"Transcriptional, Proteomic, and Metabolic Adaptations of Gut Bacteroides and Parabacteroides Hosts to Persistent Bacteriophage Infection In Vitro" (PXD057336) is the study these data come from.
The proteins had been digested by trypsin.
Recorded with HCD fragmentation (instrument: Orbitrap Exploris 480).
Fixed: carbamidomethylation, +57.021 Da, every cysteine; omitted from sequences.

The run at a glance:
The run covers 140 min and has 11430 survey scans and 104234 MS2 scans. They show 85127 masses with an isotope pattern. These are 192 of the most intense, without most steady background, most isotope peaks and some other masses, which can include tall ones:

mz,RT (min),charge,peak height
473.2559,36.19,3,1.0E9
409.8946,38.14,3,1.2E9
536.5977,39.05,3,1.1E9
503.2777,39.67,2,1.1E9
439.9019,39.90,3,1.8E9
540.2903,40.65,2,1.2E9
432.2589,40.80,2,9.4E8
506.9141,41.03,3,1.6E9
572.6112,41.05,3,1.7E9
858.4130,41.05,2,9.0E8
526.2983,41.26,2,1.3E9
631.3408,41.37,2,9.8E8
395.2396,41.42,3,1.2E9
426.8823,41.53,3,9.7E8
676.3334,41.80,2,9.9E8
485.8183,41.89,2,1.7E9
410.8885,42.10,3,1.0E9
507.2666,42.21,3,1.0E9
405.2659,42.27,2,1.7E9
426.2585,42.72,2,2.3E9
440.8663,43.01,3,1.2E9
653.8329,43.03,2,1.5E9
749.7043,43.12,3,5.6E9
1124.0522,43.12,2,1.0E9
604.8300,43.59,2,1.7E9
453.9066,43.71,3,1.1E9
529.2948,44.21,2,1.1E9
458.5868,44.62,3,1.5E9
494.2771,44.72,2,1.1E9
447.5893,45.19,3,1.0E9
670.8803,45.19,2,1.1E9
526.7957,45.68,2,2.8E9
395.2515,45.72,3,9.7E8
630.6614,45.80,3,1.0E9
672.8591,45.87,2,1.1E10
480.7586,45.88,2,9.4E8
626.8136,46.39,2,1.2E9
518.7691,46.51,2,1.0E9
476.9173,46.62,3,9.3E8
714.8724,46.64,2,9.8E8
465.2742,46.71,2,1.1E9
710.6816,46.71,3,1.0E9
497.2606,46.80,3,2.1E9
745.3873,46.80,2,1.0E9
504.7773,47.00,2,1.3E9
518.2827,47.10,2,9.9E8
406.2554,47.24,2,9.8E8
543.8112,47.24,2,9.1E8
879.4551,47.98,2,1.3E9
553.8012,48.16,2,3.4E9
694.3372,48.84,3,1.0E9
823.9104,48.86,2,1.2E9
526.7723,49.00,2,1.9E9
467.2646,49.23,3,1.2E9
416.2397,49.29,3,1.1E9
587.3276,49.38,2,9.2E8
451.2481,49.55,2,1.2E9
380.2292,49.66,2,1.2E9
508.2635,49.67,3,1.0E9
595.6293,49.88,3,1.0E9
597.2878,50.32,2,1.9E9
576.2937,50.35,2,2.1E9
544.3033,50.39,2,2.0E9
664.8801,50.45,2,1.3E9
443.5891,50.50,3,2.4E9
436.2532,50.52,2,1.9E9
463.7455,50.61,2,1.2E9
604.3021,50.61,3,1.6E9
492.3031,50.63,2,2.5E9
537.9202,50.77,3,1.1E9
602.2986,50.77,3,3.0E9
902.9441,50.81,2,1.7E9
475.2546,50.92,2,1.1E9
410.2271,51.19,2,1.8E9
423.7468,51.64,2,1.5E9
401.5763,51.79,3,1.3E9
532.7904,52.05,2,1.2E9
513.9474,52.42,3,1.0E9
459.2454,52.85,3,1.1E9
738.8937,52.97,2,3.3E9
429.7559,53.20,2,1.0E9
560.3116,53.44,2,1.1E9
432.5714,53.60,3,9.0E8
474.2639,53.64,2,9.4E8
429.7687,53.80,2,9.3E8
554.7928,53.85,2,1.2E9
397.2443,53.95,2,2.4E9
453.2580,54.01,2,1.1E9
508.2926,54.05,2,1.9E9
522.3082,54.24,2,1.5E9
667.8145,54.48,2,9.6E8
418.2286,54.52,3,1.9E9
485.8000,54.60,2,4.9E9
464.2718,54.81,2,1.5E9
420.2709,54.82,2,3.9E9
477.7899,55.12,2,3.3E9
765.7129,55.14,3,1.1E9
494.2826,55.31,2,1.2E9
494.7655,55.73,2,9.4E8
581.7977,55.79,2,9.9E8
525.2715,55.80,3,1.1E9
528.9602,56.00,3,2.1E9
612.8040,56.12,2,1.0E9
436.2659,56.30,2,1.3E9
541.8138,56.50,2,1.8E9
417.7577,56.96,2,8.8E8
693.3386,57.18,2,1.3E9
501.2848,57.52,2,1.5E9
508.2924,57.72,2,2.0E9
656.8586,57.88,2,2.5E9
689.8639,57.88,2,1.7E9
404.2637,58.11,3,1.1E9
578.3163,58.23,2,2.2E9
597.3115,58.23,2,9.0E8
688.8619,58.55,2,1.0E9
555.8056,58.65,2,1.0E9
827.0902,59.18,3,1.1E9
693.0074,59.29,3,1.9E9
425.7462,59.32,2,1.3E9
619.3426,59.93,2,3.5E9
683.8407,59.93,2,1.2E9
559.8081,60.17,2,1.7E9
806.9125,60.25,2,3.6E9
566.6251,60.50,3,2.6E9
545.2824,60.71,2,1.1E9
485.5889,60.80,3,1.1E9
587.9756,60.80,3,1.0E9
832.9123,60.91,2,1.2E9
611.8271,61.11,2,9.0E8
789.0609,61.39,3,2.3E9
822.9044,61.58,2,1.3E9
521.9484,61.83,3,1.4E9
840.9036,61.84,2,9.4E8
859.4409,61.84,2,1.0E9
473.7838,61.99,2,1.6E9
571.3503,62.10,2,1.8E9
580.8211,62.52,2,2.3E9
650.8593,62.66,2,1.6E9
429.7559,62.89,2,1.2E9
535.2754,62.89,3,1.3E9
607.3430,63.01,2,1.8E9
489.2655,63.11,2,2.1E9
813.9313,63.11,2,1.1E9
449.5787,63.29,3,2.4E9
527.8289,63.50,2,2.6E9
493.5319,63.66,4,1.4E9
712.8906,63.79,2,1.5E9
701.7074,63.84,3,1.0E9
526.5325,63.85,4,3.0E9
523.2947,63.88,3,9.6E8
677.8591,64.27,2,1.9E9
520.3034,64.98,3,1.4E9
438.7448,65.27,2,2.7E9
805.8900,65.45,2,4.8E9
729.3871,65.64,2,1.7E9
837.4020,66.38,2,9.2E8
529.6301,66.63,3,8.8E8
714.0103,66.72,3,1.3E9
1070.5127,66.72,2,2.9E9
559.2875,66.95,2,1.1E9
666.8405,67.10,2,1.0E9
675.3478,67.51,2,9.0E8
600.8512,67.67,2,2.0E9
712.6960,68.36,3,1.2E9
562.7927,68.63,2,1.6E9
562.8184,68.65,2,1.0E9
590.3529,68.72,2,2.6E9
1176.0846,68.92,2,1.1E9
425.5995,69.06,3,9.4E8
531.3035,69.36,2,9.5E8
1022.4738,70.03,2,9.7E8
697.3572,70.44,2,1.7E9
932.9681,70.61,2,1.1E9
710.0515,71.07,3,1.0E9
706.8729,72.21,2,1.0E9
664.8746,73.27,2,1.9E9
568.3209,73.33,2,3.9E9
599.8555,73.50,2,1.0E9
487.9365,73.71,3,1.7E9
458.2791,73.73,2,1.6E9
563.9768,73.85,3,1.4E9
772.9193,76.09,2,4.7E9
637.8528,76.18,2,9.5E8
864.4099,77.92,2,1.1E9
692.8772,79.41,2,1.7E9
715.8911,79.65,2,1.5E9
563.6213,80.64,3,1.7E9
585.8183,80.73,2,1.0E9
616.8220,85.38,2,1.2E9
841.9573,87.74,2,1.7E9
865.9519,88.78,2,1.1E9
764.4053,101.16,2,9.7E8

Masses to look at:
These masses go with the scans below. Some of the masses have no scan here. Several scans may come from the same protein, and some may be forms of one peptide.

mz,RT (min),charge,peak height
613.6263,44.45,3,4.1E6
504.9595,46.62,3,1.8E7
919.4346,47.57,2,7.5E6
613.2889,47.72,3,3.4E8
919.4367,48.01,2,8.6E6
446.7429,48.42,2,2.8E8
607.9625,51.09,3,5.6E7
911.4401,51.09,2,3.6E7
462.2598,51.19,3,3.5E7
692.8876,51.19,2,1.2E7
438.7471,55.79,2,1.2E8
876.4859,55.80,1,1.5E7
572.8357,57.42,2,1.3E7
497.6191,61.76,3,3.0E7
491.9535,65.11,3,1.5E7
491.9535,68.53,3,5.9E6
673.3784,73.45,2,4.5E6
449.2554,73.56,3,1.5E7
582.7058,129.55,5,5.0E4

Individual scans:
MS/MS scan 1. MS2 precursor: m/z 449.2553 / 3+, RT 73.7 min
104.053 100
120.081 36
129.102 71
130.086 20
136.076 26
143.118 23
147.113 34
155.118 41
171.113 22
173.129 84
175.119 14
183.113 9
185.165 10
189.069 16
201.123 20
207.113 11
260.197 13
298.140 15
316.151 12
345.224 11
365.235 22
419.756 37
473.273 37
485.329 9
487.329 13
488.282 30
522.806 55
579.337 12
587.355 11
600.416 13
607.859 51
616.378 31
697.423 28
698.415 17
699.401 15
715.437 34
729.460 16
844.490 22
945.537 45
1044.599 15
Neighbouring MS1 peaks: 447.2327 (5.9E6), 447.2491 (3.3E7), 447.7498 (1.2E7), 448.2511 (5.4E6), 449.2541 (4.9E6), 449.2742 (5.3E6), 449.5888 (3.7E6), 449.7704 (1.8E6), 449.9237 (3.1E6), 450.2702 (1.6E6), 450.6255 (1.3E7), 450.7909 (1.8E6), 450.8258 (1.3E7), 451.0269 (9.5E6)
Possible peptides:
#1 MGIVTDIKEALR [99%]
Protein: Biopolymer transporter ExbD (DW712_06355, A0A139KNY0, Bacteroides intestinalis)
Fragment assignments: immonium M (104.053); int(GI-CO) (143.118); int(GI) (171.113); int(VT-CO) (173.129); y1 (175.119); int(VT-H2O) (183.113); b2 (189.069); int(VT) (201.123); int(VTD-H2O) (298.140); int(VTD) (316.151); y6++ (365.235); y8++ (473.273); y4 (488.282); y9++ (522.806); y11++ (607.859); y5 (616.378); y6 (729.460); y7 (844.490); y8 (945.537); y9 (1044.599)

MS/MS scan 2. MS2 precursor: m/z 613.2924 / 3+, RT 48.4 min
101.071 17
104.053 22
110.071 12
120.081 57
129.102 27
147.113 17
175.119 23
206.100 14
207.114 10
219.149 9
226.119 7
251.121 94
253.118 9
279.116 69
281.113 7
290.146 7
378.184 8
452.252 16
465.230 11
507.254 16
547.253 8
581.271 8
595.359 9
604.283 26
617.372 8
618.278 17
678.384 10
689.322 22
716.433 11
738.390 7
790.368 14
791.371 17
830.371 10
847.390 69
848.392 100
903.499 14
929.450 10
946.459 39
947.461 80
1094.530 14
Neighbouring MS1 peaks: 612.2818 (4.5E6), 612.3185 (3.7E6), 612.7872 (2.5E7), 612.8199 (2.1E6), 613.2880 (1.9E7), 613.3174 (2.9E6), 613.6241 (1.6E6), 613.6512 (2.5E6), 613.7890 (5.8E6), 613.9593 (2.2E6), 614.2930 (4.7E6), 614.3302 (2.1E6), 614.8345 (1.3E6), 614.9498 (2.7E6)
Possible peptides:
#1 ASM[+15.9949]KEEDQPQMTVSLK [60%]
Protein: Biopolymer transporter ExbD (DW712_06355, A0A139KNY0, Bacteroides intestinalis), if the peptide is right
Fragment assignments: immonium Q (101.071); immonium M (104.053); y1-H2O (129.102); y1 (147.113); y8++ (452.252); y6 (678.384); y8 (903.499)
Probable co-eluting peptide: MFVGTAAQEDR (2+, m/z 612.79): y1 (175.119); b2 (279.116); y2 (290.146); b3 (378.184); y6 (689.322); y7 (790.368); y8 (847.390); y9 (946.459)

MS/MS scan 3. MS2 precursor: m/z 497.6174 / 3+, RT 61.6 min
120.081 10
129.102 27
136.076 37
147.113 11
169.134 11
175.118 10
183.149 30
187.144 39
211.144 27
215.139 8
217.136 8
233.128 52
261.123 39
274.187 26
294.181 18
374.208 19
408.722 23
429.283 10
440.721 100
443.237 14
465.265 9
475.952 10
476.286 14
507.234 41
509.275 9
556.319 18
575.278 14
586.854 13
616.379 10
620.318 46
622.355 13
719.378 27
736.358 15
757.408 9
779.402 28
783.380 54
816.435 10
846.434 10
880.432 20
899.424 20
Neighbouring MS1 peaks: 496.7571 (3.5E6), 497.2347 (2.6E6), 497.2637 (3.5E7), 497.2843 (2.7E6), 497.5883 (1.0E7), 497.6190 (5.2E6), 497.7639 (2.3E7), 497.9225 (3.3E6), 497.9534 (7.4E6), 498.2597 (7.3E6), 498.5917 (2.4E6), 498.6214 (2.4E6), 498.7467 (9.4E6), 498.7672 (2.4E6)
Possible peptides:
#1 M[+15.9949]GIVTDIKEALRK with an M+1 precursor [50%]
Protein: Biopolymer transporter ExbD (DW712_06355, A0A139KNY0, Bacteroides intestinalis), if the peptide is right
Fragment assignments: y1-H2O (129.102); y1 (147.113); y7++ (429.283); parent-CH4SO+++ (475.952); parent-CH4SO+++ iso1 (476.286); y10++ (586.854); y5 (616.379)

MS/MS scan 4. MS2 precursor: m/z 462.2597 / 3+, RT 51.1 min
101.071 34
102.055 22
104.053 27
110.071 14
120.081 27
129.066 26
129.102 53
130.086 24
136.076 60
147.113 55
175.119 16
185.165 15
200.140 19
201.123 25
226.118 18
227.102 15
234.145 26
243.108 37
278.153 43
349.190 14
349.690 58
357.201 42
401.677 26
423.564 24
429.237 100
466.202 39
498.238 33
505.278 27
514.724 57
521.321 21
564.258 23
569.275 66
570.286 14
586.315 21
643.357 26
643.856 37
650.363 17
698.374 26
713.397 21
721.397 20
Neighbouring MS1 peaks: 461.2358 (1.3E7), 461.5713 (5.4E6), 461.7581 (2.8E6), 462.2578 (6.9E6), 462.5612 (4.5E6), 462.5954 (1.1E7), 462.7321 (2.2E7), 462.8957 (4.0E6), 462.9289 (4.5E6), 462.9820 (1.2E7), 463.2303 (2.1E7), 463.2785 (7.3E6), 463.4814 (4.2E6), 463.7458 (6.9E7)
Possible peptides:
#1 VPQATELEKLEK [60%]
Protein: Biopolymer transporter ExbD (DW712_06355, A0A139KNY0, Bacteroides intestinalis), if the peptide is right
Fragment assignments: immonium Q (101.071); immonium E (102.055); y1-H2O (129.102); y1-NH3 (130.086); y1 (147.113); y11+++ (429.237); y10-NH3++ (586.315); y11++ (643.357); y11++ iso1 (643.856); b7-H2O (721.397)

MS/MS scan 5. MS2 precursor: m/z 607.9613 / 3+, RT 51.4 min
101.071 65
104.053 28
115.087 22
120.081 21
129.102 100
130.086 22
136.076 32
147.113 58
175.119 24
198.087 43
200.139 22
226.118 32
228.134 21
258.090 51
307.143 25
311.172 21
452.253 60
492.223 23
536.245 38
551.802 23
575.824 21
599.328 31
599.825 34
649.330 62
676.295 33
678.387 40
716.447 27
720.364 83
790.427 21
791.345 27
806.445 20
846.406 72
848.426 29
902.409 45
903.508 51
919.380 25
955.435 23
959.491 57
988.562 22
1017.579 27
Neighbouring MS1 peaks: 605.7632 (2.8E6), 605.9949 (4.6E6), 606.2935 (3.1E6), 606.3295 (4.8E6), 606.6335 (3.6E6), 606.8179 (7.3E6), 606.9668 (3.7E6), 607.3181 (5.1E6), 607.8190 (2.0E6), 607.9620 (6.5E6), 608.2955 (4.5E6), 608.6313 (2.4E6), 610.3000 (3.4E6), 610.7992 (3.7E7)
Possible peptides:
#1 ASMKEEDQPQMTVSLK [90%]
Protein: Biopolymer transporter ExbD (DW712_06355, A0A139KNY0, Bacteroides intestinalis)
Fragment assignments: immonium Q (101.071); immonium M (104.053); y1-H2O (129.102); y1-NH3 (130.086); y1 (147.113); y8++ (452.253); b6 (676.295); y6 (678.387); y7 (806.445); y8 (903.508); b8 (919.380)

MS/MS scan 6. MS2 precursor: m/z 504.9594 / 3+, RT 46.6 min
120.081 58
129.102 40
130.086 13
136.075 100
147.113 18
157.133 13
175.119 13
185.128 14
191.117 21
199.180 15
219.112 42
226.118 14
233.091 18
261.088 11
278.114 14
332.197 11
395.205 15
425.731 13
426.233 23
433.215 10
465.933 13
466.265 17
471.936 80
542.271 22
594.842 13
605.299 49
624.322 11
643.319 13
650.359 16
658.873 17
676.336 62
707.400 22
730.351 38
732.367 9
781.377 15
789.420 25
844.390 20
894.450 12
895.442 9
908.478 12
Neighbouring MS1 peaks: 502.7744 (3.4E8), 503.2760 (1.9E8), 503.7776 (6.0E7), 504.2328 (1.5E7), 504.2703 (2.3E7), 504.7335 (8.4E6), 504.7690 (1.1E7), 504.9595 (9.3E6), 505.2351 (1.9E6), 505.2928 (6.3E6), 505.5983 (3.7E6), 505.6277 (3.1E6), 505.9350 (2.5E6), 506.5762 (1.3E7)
Possible peptides:
#1 VPQATELEKLEKK [90%]
Protein: Biopolymer transporter ExbD (DW712_06355, A0A139KNY0, Bacteroides intestinalis)
Fragment assignments: y1-H2O (129.102); y1-NH3 (130.086); y1 (147.113); y12+++ (471.936); y10++ (594.842); y11-NH3++ (650.359); y11++ (658.873); y12++ (707.400)
Probable co-eluting peptide: YNSTFGYR (2+, m/z 504.23): y1 (175.119); b2 (278.114); y3 (395.205); y4 (542.271); y5 (643.319); y6 (730.351); y7 (844.390)

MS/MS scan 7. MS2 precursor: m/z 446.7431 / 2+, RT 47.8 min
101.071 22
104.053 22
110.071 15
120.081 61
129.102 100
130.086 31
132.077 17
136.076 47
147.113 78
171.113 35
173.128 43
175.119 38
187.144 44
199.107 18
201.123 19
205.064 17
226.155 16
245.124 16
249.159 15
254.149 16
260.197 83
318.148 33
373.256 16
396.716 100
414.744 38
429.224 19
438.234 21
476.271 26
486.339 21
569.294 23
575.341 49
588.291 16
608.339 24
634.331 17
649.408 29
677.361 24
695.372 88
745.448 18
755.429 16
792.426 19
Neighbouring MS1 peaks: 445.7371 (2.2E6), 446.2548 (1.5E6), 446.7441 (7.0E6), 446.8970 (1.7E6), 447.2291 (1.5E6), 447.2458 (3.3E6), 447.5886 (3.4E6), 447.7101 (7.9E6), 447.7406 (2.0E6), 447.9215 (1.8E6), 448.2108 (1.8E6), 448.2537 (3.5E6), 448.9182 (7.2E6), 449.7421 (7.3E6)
Possible peptides:
#1 M[+15.9949]GIVTDIK [99%]
Protein: Biopolymer transporter ExbD (DW712_06355, A0A139KNY0, Bacteroides intestinalis)
Fragment assignments: immonium M (104.053); y1-H2O (129.102); y1-NH3 (130.086); y1 (147.113); b2 (205.064); b3-CH4SO (254.149); y2 (260.197); b3 (318.148); parent-CH4SO++ (414.744); parent-NH3++ (438.234); y4 (476.271); b6-CH4SO (569.294); y5 (575.341); y7 (745.448)

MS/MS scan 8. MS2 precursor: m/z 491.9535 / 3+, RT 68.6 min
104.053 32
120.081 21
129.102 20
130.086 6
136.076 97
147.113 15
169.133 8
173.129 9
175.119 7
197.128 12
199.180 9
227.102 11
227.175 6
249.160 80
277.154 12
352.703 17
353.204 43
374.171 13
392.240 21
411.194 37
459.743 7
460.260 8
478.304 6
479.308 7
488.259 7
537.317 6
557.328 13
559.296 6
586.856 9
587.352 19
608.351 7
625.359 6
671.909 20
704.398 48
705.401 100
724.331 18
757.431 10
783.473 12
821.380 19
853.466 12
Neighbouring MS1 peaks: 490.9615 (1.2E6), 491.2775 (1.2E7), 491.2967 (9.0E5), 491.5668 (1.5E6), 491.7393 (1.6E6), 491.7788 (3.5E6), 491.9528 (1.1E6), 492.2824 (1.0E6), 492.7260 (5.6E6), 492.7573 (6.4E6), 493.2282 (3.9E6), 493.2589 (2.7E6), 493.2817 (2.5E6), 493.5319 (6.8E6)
Compared with scan 1, this peptide measures about 128.09 Da heavier. Moved by the same mass, divided by the ion's charge: that scan's y8++ to 537.317 (y9++ here), y9++ to 586.856 (y10++ here), y11++ to 671.909 (y12++ here).
Possible peptides:
#1 MGIVTDIKEALRK [90%]
Protein: Biopolymer transporter ExbD (DW712_06355, A0A139KNY0, Bacteroides intestinalis)
Fragment assignments: immonium M (104.053); y1-H2O (129.102); y1-NH3 (130.086); y1 (147.113); y9++ (537.317); y10++ (586.856); y12++ (671.909)

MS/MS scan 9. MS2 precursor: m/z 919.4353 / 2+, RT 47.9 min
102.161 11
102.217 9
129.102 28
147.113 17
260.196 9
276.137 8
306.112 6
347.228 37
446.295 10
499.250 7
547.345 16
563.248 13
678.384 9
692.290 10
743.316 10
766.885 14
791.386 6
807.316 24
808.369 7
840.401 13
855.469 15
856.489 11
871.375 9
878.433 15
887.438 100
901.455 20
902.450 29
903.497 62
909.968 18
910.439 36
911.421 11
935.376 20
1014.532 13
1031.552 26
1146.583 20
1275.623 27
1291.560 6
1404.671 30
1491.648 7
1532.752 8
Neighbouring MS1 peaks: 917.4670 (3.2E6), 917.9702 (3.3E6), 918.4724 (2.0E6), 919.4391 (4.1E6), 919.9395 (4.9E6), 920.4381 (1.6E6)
Compared with scan 5, this peptide measures about 15.99 Da heavier. The peaks in common include that scan's y1, y6 and y8. Shifted by that mass: that scan's b6 to 692.290, b8 to 935.376.
Possible peptides:
#1 ASM[+15.9949]KEEDQPQMTVSLK [99%]
Protein: Biopolymer transporter ExbD (DW712_06355, A0A139KNY0, Bacteroides intestinalis)
Fragment assignments: y1-H2O (129.102); y1 (147.113); y2 (260.196); int(M[+15.9949]K) (276.137); b3 (306.112); y3 (347.228); y4 (446.295); b5-CH4SO (499.250); y5 (547.345); b5 (563.248); y6 (678.384); b6 (692.290); b7-CH4SO (743.316); y13++ (766.885); b7 (807.316); y14++ (840.401); b8-CH4SO (871.375); parent-CH4SO++ (887.438); y8 (903.497); parent-H2O++ (910.439); b8 (935.376); y9-NH3 (1014.532); y9 (1031.552); y10 (1146.583); y11 (1275.623); y12 (1404.671); b13 (1491.648); y13 (1532.752)

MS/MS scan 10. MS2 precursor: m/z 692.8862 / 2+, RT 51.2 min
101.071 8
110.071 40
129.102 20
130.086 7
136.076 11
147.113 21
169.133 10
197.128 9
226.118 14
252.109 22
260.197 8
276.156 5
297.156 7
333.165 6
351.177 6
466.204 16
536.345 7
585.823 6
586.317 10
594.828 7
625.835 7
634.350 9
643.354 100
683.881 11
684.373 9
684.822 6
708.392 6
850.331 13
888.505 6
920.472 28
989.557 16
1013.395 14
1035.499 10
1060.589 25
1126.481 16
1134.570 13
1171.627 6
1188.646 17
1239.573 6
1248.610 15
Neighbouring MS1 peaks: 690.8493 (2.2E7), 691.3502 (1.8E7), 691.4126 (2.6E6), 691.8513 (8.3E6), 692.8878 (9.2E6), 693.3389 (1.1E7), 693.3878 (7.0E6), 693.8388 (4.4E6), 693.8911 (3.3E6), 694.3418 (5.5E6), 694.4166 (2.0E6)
Compared with scan 6, the neutral mass is about 128.10 Da lighter. Recurring here: scan 6's y1. Moved by the same mass, divided by the ion's charge: scan 6's y11++ to 594.828 (y10++ here), y12++ to 643.354 (y11++ here).
Possible peptides:
#1 VPQATELEKLEK [99%]
Protein: Biopolymer transporter ExbD (DW712_06355, A0A139KNY0, Bacteroides intestinalis)
Fragment assignments: immonium Q (101.071); y1-H2O (129.102); y1-NH3 (130.086); y1 (147.113); a2 (169.133); b2 (197.128); int(PQ) (226.118); y2 (276.156); int(PQA) (297.156); y10-H2O++ (585.823); y10-NH3++ (586.317); y10++ (594.828); y11-H2O++ (634.350); y11++ (643.354); parent-H2O++ (683.881); parent-NH3++ (684.373); y7 (888.505); y8 (989.557); y9 (1060.589); y10-NH3 (1171.627); y10 (1188.646)
Probable co-eluting peptide: HNVDPDGDYLIK (2+, m/z 693.34): b2 (252.109); y2 (260.197); b3 (351.177); b4 (466.204); y4 (536.345); y6 (708.392); b8 (850.331); y8 (920.472); b9 (1013.395); y9 (1035.499); b10 (1126.481); y10 (1134.570); y11 (1248.610)

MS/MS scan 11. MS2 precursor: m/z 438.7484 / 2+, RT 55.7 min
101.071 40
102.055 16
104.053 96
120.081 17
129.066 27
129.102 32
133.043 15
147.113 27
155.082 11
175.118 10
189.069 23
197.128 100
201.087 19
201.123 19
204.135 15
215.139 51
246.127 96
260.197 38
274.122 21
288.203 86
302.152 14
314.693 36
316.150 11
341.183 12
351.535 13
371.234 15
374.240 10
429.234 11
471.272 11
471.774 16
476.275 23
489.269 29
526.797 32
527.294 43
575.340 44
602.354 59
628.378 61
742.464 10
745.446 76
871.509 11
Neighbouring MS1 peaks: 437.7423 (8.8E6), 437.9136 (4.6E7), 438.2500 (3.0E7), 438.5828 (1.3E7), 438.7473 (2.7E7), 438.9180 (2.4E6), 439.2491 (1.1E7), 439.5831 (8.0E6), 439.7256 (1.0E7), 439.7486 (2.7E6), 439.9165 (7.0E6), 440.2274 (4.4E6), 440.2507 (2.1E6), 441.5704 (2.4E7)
Against scan 7, this peptide measures about 15.99 Da lighter. Recurring here: that scan's y1, y2, y4, y5 and y7. Shifted by that mass: scan 7's b2 to 189.069, b3 to 302.152.
Possible peptides:
#1 MGIVTDIK [99%]
Protein: Biopolymer transporter ExbD (DW712_06355, A0A139KNY0, Bacteroides intestinalis)
Fragment assignments: immonium M (104.053); y1-H2O (129.102); y1 (147.113); b2 (189.069); y2 (260.197); b3 (302.152); int(VTD) (316.150); int(IVTD) (429.234); y4 (476.275); y5 (575.340); y7 (745.446)

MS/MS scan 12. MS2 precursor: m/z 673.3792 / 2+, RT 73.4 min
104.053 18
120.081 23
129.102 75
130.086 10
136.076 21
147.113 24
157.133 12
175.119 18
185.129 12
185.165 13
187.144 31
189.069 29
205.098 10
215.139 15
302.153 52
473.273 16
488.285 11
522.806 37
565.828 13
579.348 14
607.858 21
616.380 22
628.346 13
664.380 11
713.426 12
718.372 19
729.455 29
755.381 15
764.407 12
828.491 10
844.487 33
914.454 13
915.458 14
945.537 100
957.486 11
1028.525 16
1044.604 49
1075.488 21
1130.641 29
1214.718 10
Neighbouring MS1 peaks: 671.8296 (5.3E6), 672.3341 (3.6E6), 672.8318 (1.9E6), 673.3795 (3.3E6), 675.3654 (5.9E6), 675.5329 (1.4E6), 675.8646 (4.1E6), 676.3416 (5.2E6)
Same neutral mass as scan 1, at another charge and at about the same time. Shared peaks include that scan's y5, y6, y7, y8, y8++, y9, y9++ and y11++.
Possible peptides:
#1 MGIVTDIKEALR [99%]
Protein: Biopolymer transporter ExbD (DW712_06355, A0A139KNY0, Bacteroides intestinalis)
Fragment assignments: immonium M (104.053); int(AL-CO) (157.133); y1 (175.119); int(AL) (185.129); b2 (189.069); b3 (302.153); y8++ (473.273); y4 (488.285); y9++ (522.806); y10++ (579.348); y11++ (607.858); y5 (616.380); parent-H2O++ (664.380); y6 (729.455); y7 (844.487); y8 (945.537); y9 (1044.604); y11 (1214.718)

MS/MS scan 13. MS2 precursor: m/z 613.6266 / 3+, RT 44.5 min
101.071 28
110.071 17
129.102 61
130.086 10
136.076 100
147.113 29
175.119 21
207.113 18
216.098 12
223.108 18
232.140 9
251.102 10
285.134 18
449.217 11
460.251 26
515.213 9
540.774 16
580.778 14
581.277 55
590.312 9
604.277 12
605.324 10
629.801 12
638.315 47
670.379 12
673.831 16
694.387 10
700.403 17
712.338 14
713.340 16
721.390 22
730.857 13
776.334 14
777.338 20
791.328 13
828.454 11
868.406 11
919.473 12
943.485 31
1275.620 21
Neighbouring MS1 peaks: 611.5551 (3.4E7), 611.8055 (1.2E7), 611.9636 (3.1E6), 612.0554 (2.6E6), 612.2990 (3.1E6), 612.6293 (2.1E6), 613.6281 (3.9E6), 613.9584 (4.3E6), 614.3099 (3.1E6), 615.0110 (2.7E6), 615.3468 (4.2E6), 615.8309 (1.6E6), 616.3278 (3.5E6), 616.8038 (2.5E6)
Possible peptides:
#1 ASMKEEDQPQM[+15.9949]TVSLK with an M+1 precursor [80%]
Protein: Biopolymer transporter ExbD (DW712_06355, A0A139KNY0, Bacteroides intestinalis), if the peptide is right
Fragment assignments: immonium Q (101.071); y1-H2O (129.102); y1-NH3 (130.086); y1 (147.113); y8++ (460.251); y6 (694.387); b7 (791.328)

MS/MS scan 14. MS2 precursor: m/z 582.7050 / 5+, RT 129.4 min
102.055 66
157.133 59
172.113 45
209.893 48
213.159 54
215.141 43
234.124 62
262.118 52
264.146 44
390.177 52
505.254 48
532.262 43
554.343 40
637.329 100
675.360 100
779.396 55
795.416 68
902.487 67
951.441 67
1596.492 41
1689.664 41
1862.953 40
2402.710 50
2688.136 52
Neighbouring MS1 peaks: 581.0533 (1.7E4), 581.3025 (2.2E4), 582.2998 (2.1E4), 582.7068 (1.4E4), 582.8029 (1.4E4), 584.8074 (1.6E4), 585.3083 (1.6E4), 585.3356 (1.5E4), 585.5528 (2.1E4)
Possible peptides: unidentified

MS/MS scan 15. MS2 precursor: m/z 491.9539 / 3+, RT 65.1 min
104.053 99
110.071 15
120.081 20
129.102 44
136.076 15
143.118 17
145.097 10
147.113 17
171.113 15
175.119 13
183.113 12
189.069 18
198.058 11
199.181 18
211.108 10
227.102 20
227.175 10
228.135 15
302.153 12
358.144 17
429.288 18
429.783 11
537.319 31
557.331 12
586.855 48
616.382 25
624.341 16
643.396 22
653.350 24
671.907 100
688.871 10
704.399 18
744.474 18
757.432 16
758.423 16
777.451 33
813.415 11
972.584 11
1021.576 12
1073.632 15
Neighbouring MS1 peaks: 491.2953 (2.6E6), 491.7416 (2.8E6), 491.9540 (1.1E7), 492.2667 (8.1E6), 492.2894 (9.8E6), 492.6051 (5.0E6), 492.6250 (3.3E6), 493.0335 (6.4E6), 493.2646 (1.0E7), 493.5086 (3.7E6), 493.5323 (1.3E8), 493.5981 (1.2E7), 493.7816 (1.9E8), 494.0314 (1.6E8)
The same precursor as scan 8, but 3 min earlier. Shared peaks include scan 8's y1, y9++, y10++ and y12++.
Possible peptides:
#1 MGIVTDIKEALRK [99%]
Protein: Biopolymer transporter ExbD (DW712_06355, A0A139KNY0, Bacteroides intestinalis)
Fragment assignments: immonium M (104.053); y1-H2O (129.102); int(GI-CO) (143.118); y1 (147.113); int(GI) (171.113); b2 (189.069); b3 (302.153); y9++ (537.319); y10++ (586.855); y5 (616.382); y11++ (643.396); y12++ (671.907); y6 (744.474); y8 (972.584); y9 (1073.632)

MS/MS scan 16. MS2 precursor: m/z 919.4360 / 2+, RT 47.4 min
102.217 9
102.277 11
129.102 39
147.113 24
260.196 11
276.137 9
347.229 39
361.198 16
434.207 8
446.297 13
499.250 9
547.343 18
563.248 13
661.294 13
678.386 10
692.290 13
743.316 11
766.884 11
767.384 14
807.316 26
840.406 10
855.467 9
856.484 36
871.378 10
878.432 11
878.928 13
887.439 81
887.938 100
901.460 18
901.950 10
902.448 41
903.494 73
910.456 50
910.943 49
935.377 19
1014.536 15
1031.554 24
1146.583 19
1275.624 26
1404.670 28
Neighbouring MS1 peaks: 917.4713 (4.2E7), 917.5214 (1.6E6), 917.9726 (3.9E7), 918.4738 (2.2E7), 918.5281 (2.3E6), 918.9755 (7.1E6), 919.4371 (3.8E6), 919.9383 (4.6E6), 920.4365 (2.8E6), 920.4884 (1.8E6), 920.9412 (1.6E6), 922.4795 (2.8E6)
The same precursor as scan 9 and at about the same time. Shared peaks include that scan's y6, y8, y9, y10, y11, y12, y13++ and y14++.
Possible peptides:
#1 ASM[+15.9949]KEEDQPQMTVSLK [99%]
Protein: Biopolymer transporter ExbD (DW712_06355, A0A139KNY0, Bacteroides intestinalis)
Fragment assignments: y1-H2O (129.102); y1 (147.113); y2 (260.196); int(M[+15.9949]K) (276.137); y3 (347.229); b4 (434.207); y4 (446.297); b5-CH4SO (499.250); y5 (547.343); b5 (563.248); y6 (678.386); b6 (692.290); b7-CH4SO (743.316); y13++ (766.884); y13++ iso1 (767.384); b7 (807.316); y14++ (840.406); b8-CH4SO (871.378); parent-CH4SO++ (887.439); parent-CH4SO++ iso1 (887.938); y8 (903.494); b8 (935.377); y9-NH3 (1014.536); y9 (1031.554); y10 (1146.583); y11 (1275.624); y12 (1404.670)

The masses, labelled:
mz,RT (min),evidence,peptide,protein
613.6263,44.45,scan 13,ASMKEEDQPQM[+15.9949]TVSLK with an M+1 precursor (uncertain),"Biopolymer transporter ExbD (A0A139KNY0), if the peptide is right"
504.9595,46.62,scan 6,VPQATELEKLEKK,Biopolymer transporter ExbD (A0A139KNY0)
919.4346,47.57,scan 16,ASM[+15.9949]KEEDQPQMTVSLK,Biopolymer transporter ExbD (A0A139KNY0)
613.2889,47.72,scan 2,ASM[+15.9949]KEEDQPQMTVSLK (uncertain),"Biopolymer transporter ExbD (A0A139KNY0), if the peptide is right"
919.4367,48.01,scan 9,ASM[+15.9949]KEEDQPQMTVSLK,Biopolymer transporter ExbD (A0A139KNY0)
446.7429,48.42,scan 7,M[+15.9949]GIVTDIK,Biopolymer transporter ExbD (A0A139KNY0)
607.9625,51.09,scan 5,ASMKEEDQPQMTVSLK,Biopolymer transporter ExbD (A0A139KNY0)
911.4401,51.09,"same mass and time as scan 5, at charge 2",ASMKEEDQPQMTVSLK,Biopolymer transporter ExbD (A0A139KNY0)
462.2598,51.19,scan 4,VPQATELEKLEK (uncertain),"Biopolymer transporter ExbD (A0A139KNY0), if the peptide is right"
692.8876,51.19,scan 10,VPQATELEKLEK,Biopolymer transporter ExbD (A0A139KNY0)
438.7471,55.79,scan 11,MGIVTDIK,Biopolymer transporter ExbD (A0A139KNY0)
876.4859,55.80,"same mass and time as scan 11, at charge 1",MGIVTDIK,Biopolymer transporter ExbD (A0A139KNY0)
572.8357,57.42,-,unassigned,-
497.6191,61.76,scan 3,M[+15.9949]GIVTDIKEALRK with an M+1 precursor (uncertain),"Biopolymer transporter ExbD (A0A139KNY0), if the peptide is right"
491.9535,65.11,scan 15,MGIVTDIKEALRK,Biopolymer transporter ExbD (A0A139KNY0)
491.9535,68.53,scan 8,MGIVTDIKEALRK,Biopolymer transporter ExbD (A0A139KNY0)
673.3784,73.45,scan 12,MGIVTDIKEALR,Biopolymer transporter ExbD (A0A139KNY0)
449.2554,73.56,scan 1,MGIVTDIKEALR,Biopolymer transporter ExbD (A0A139KNY0)
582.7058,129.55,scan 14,unassigned,-

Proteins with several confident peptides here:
- Scans 1, 5, 6, 7, 8, 9, 10, 11, 12, 15 and 16: 6 peptides of Biopolymer transporter ExbD (DW712_06355, A0A139KNY0, Bacteroides intestinalis). These scans cover residues 48-60, 106-121 and 128-140 of its 154 residues. Scans 2, 3, 4 and 13 may belong here too.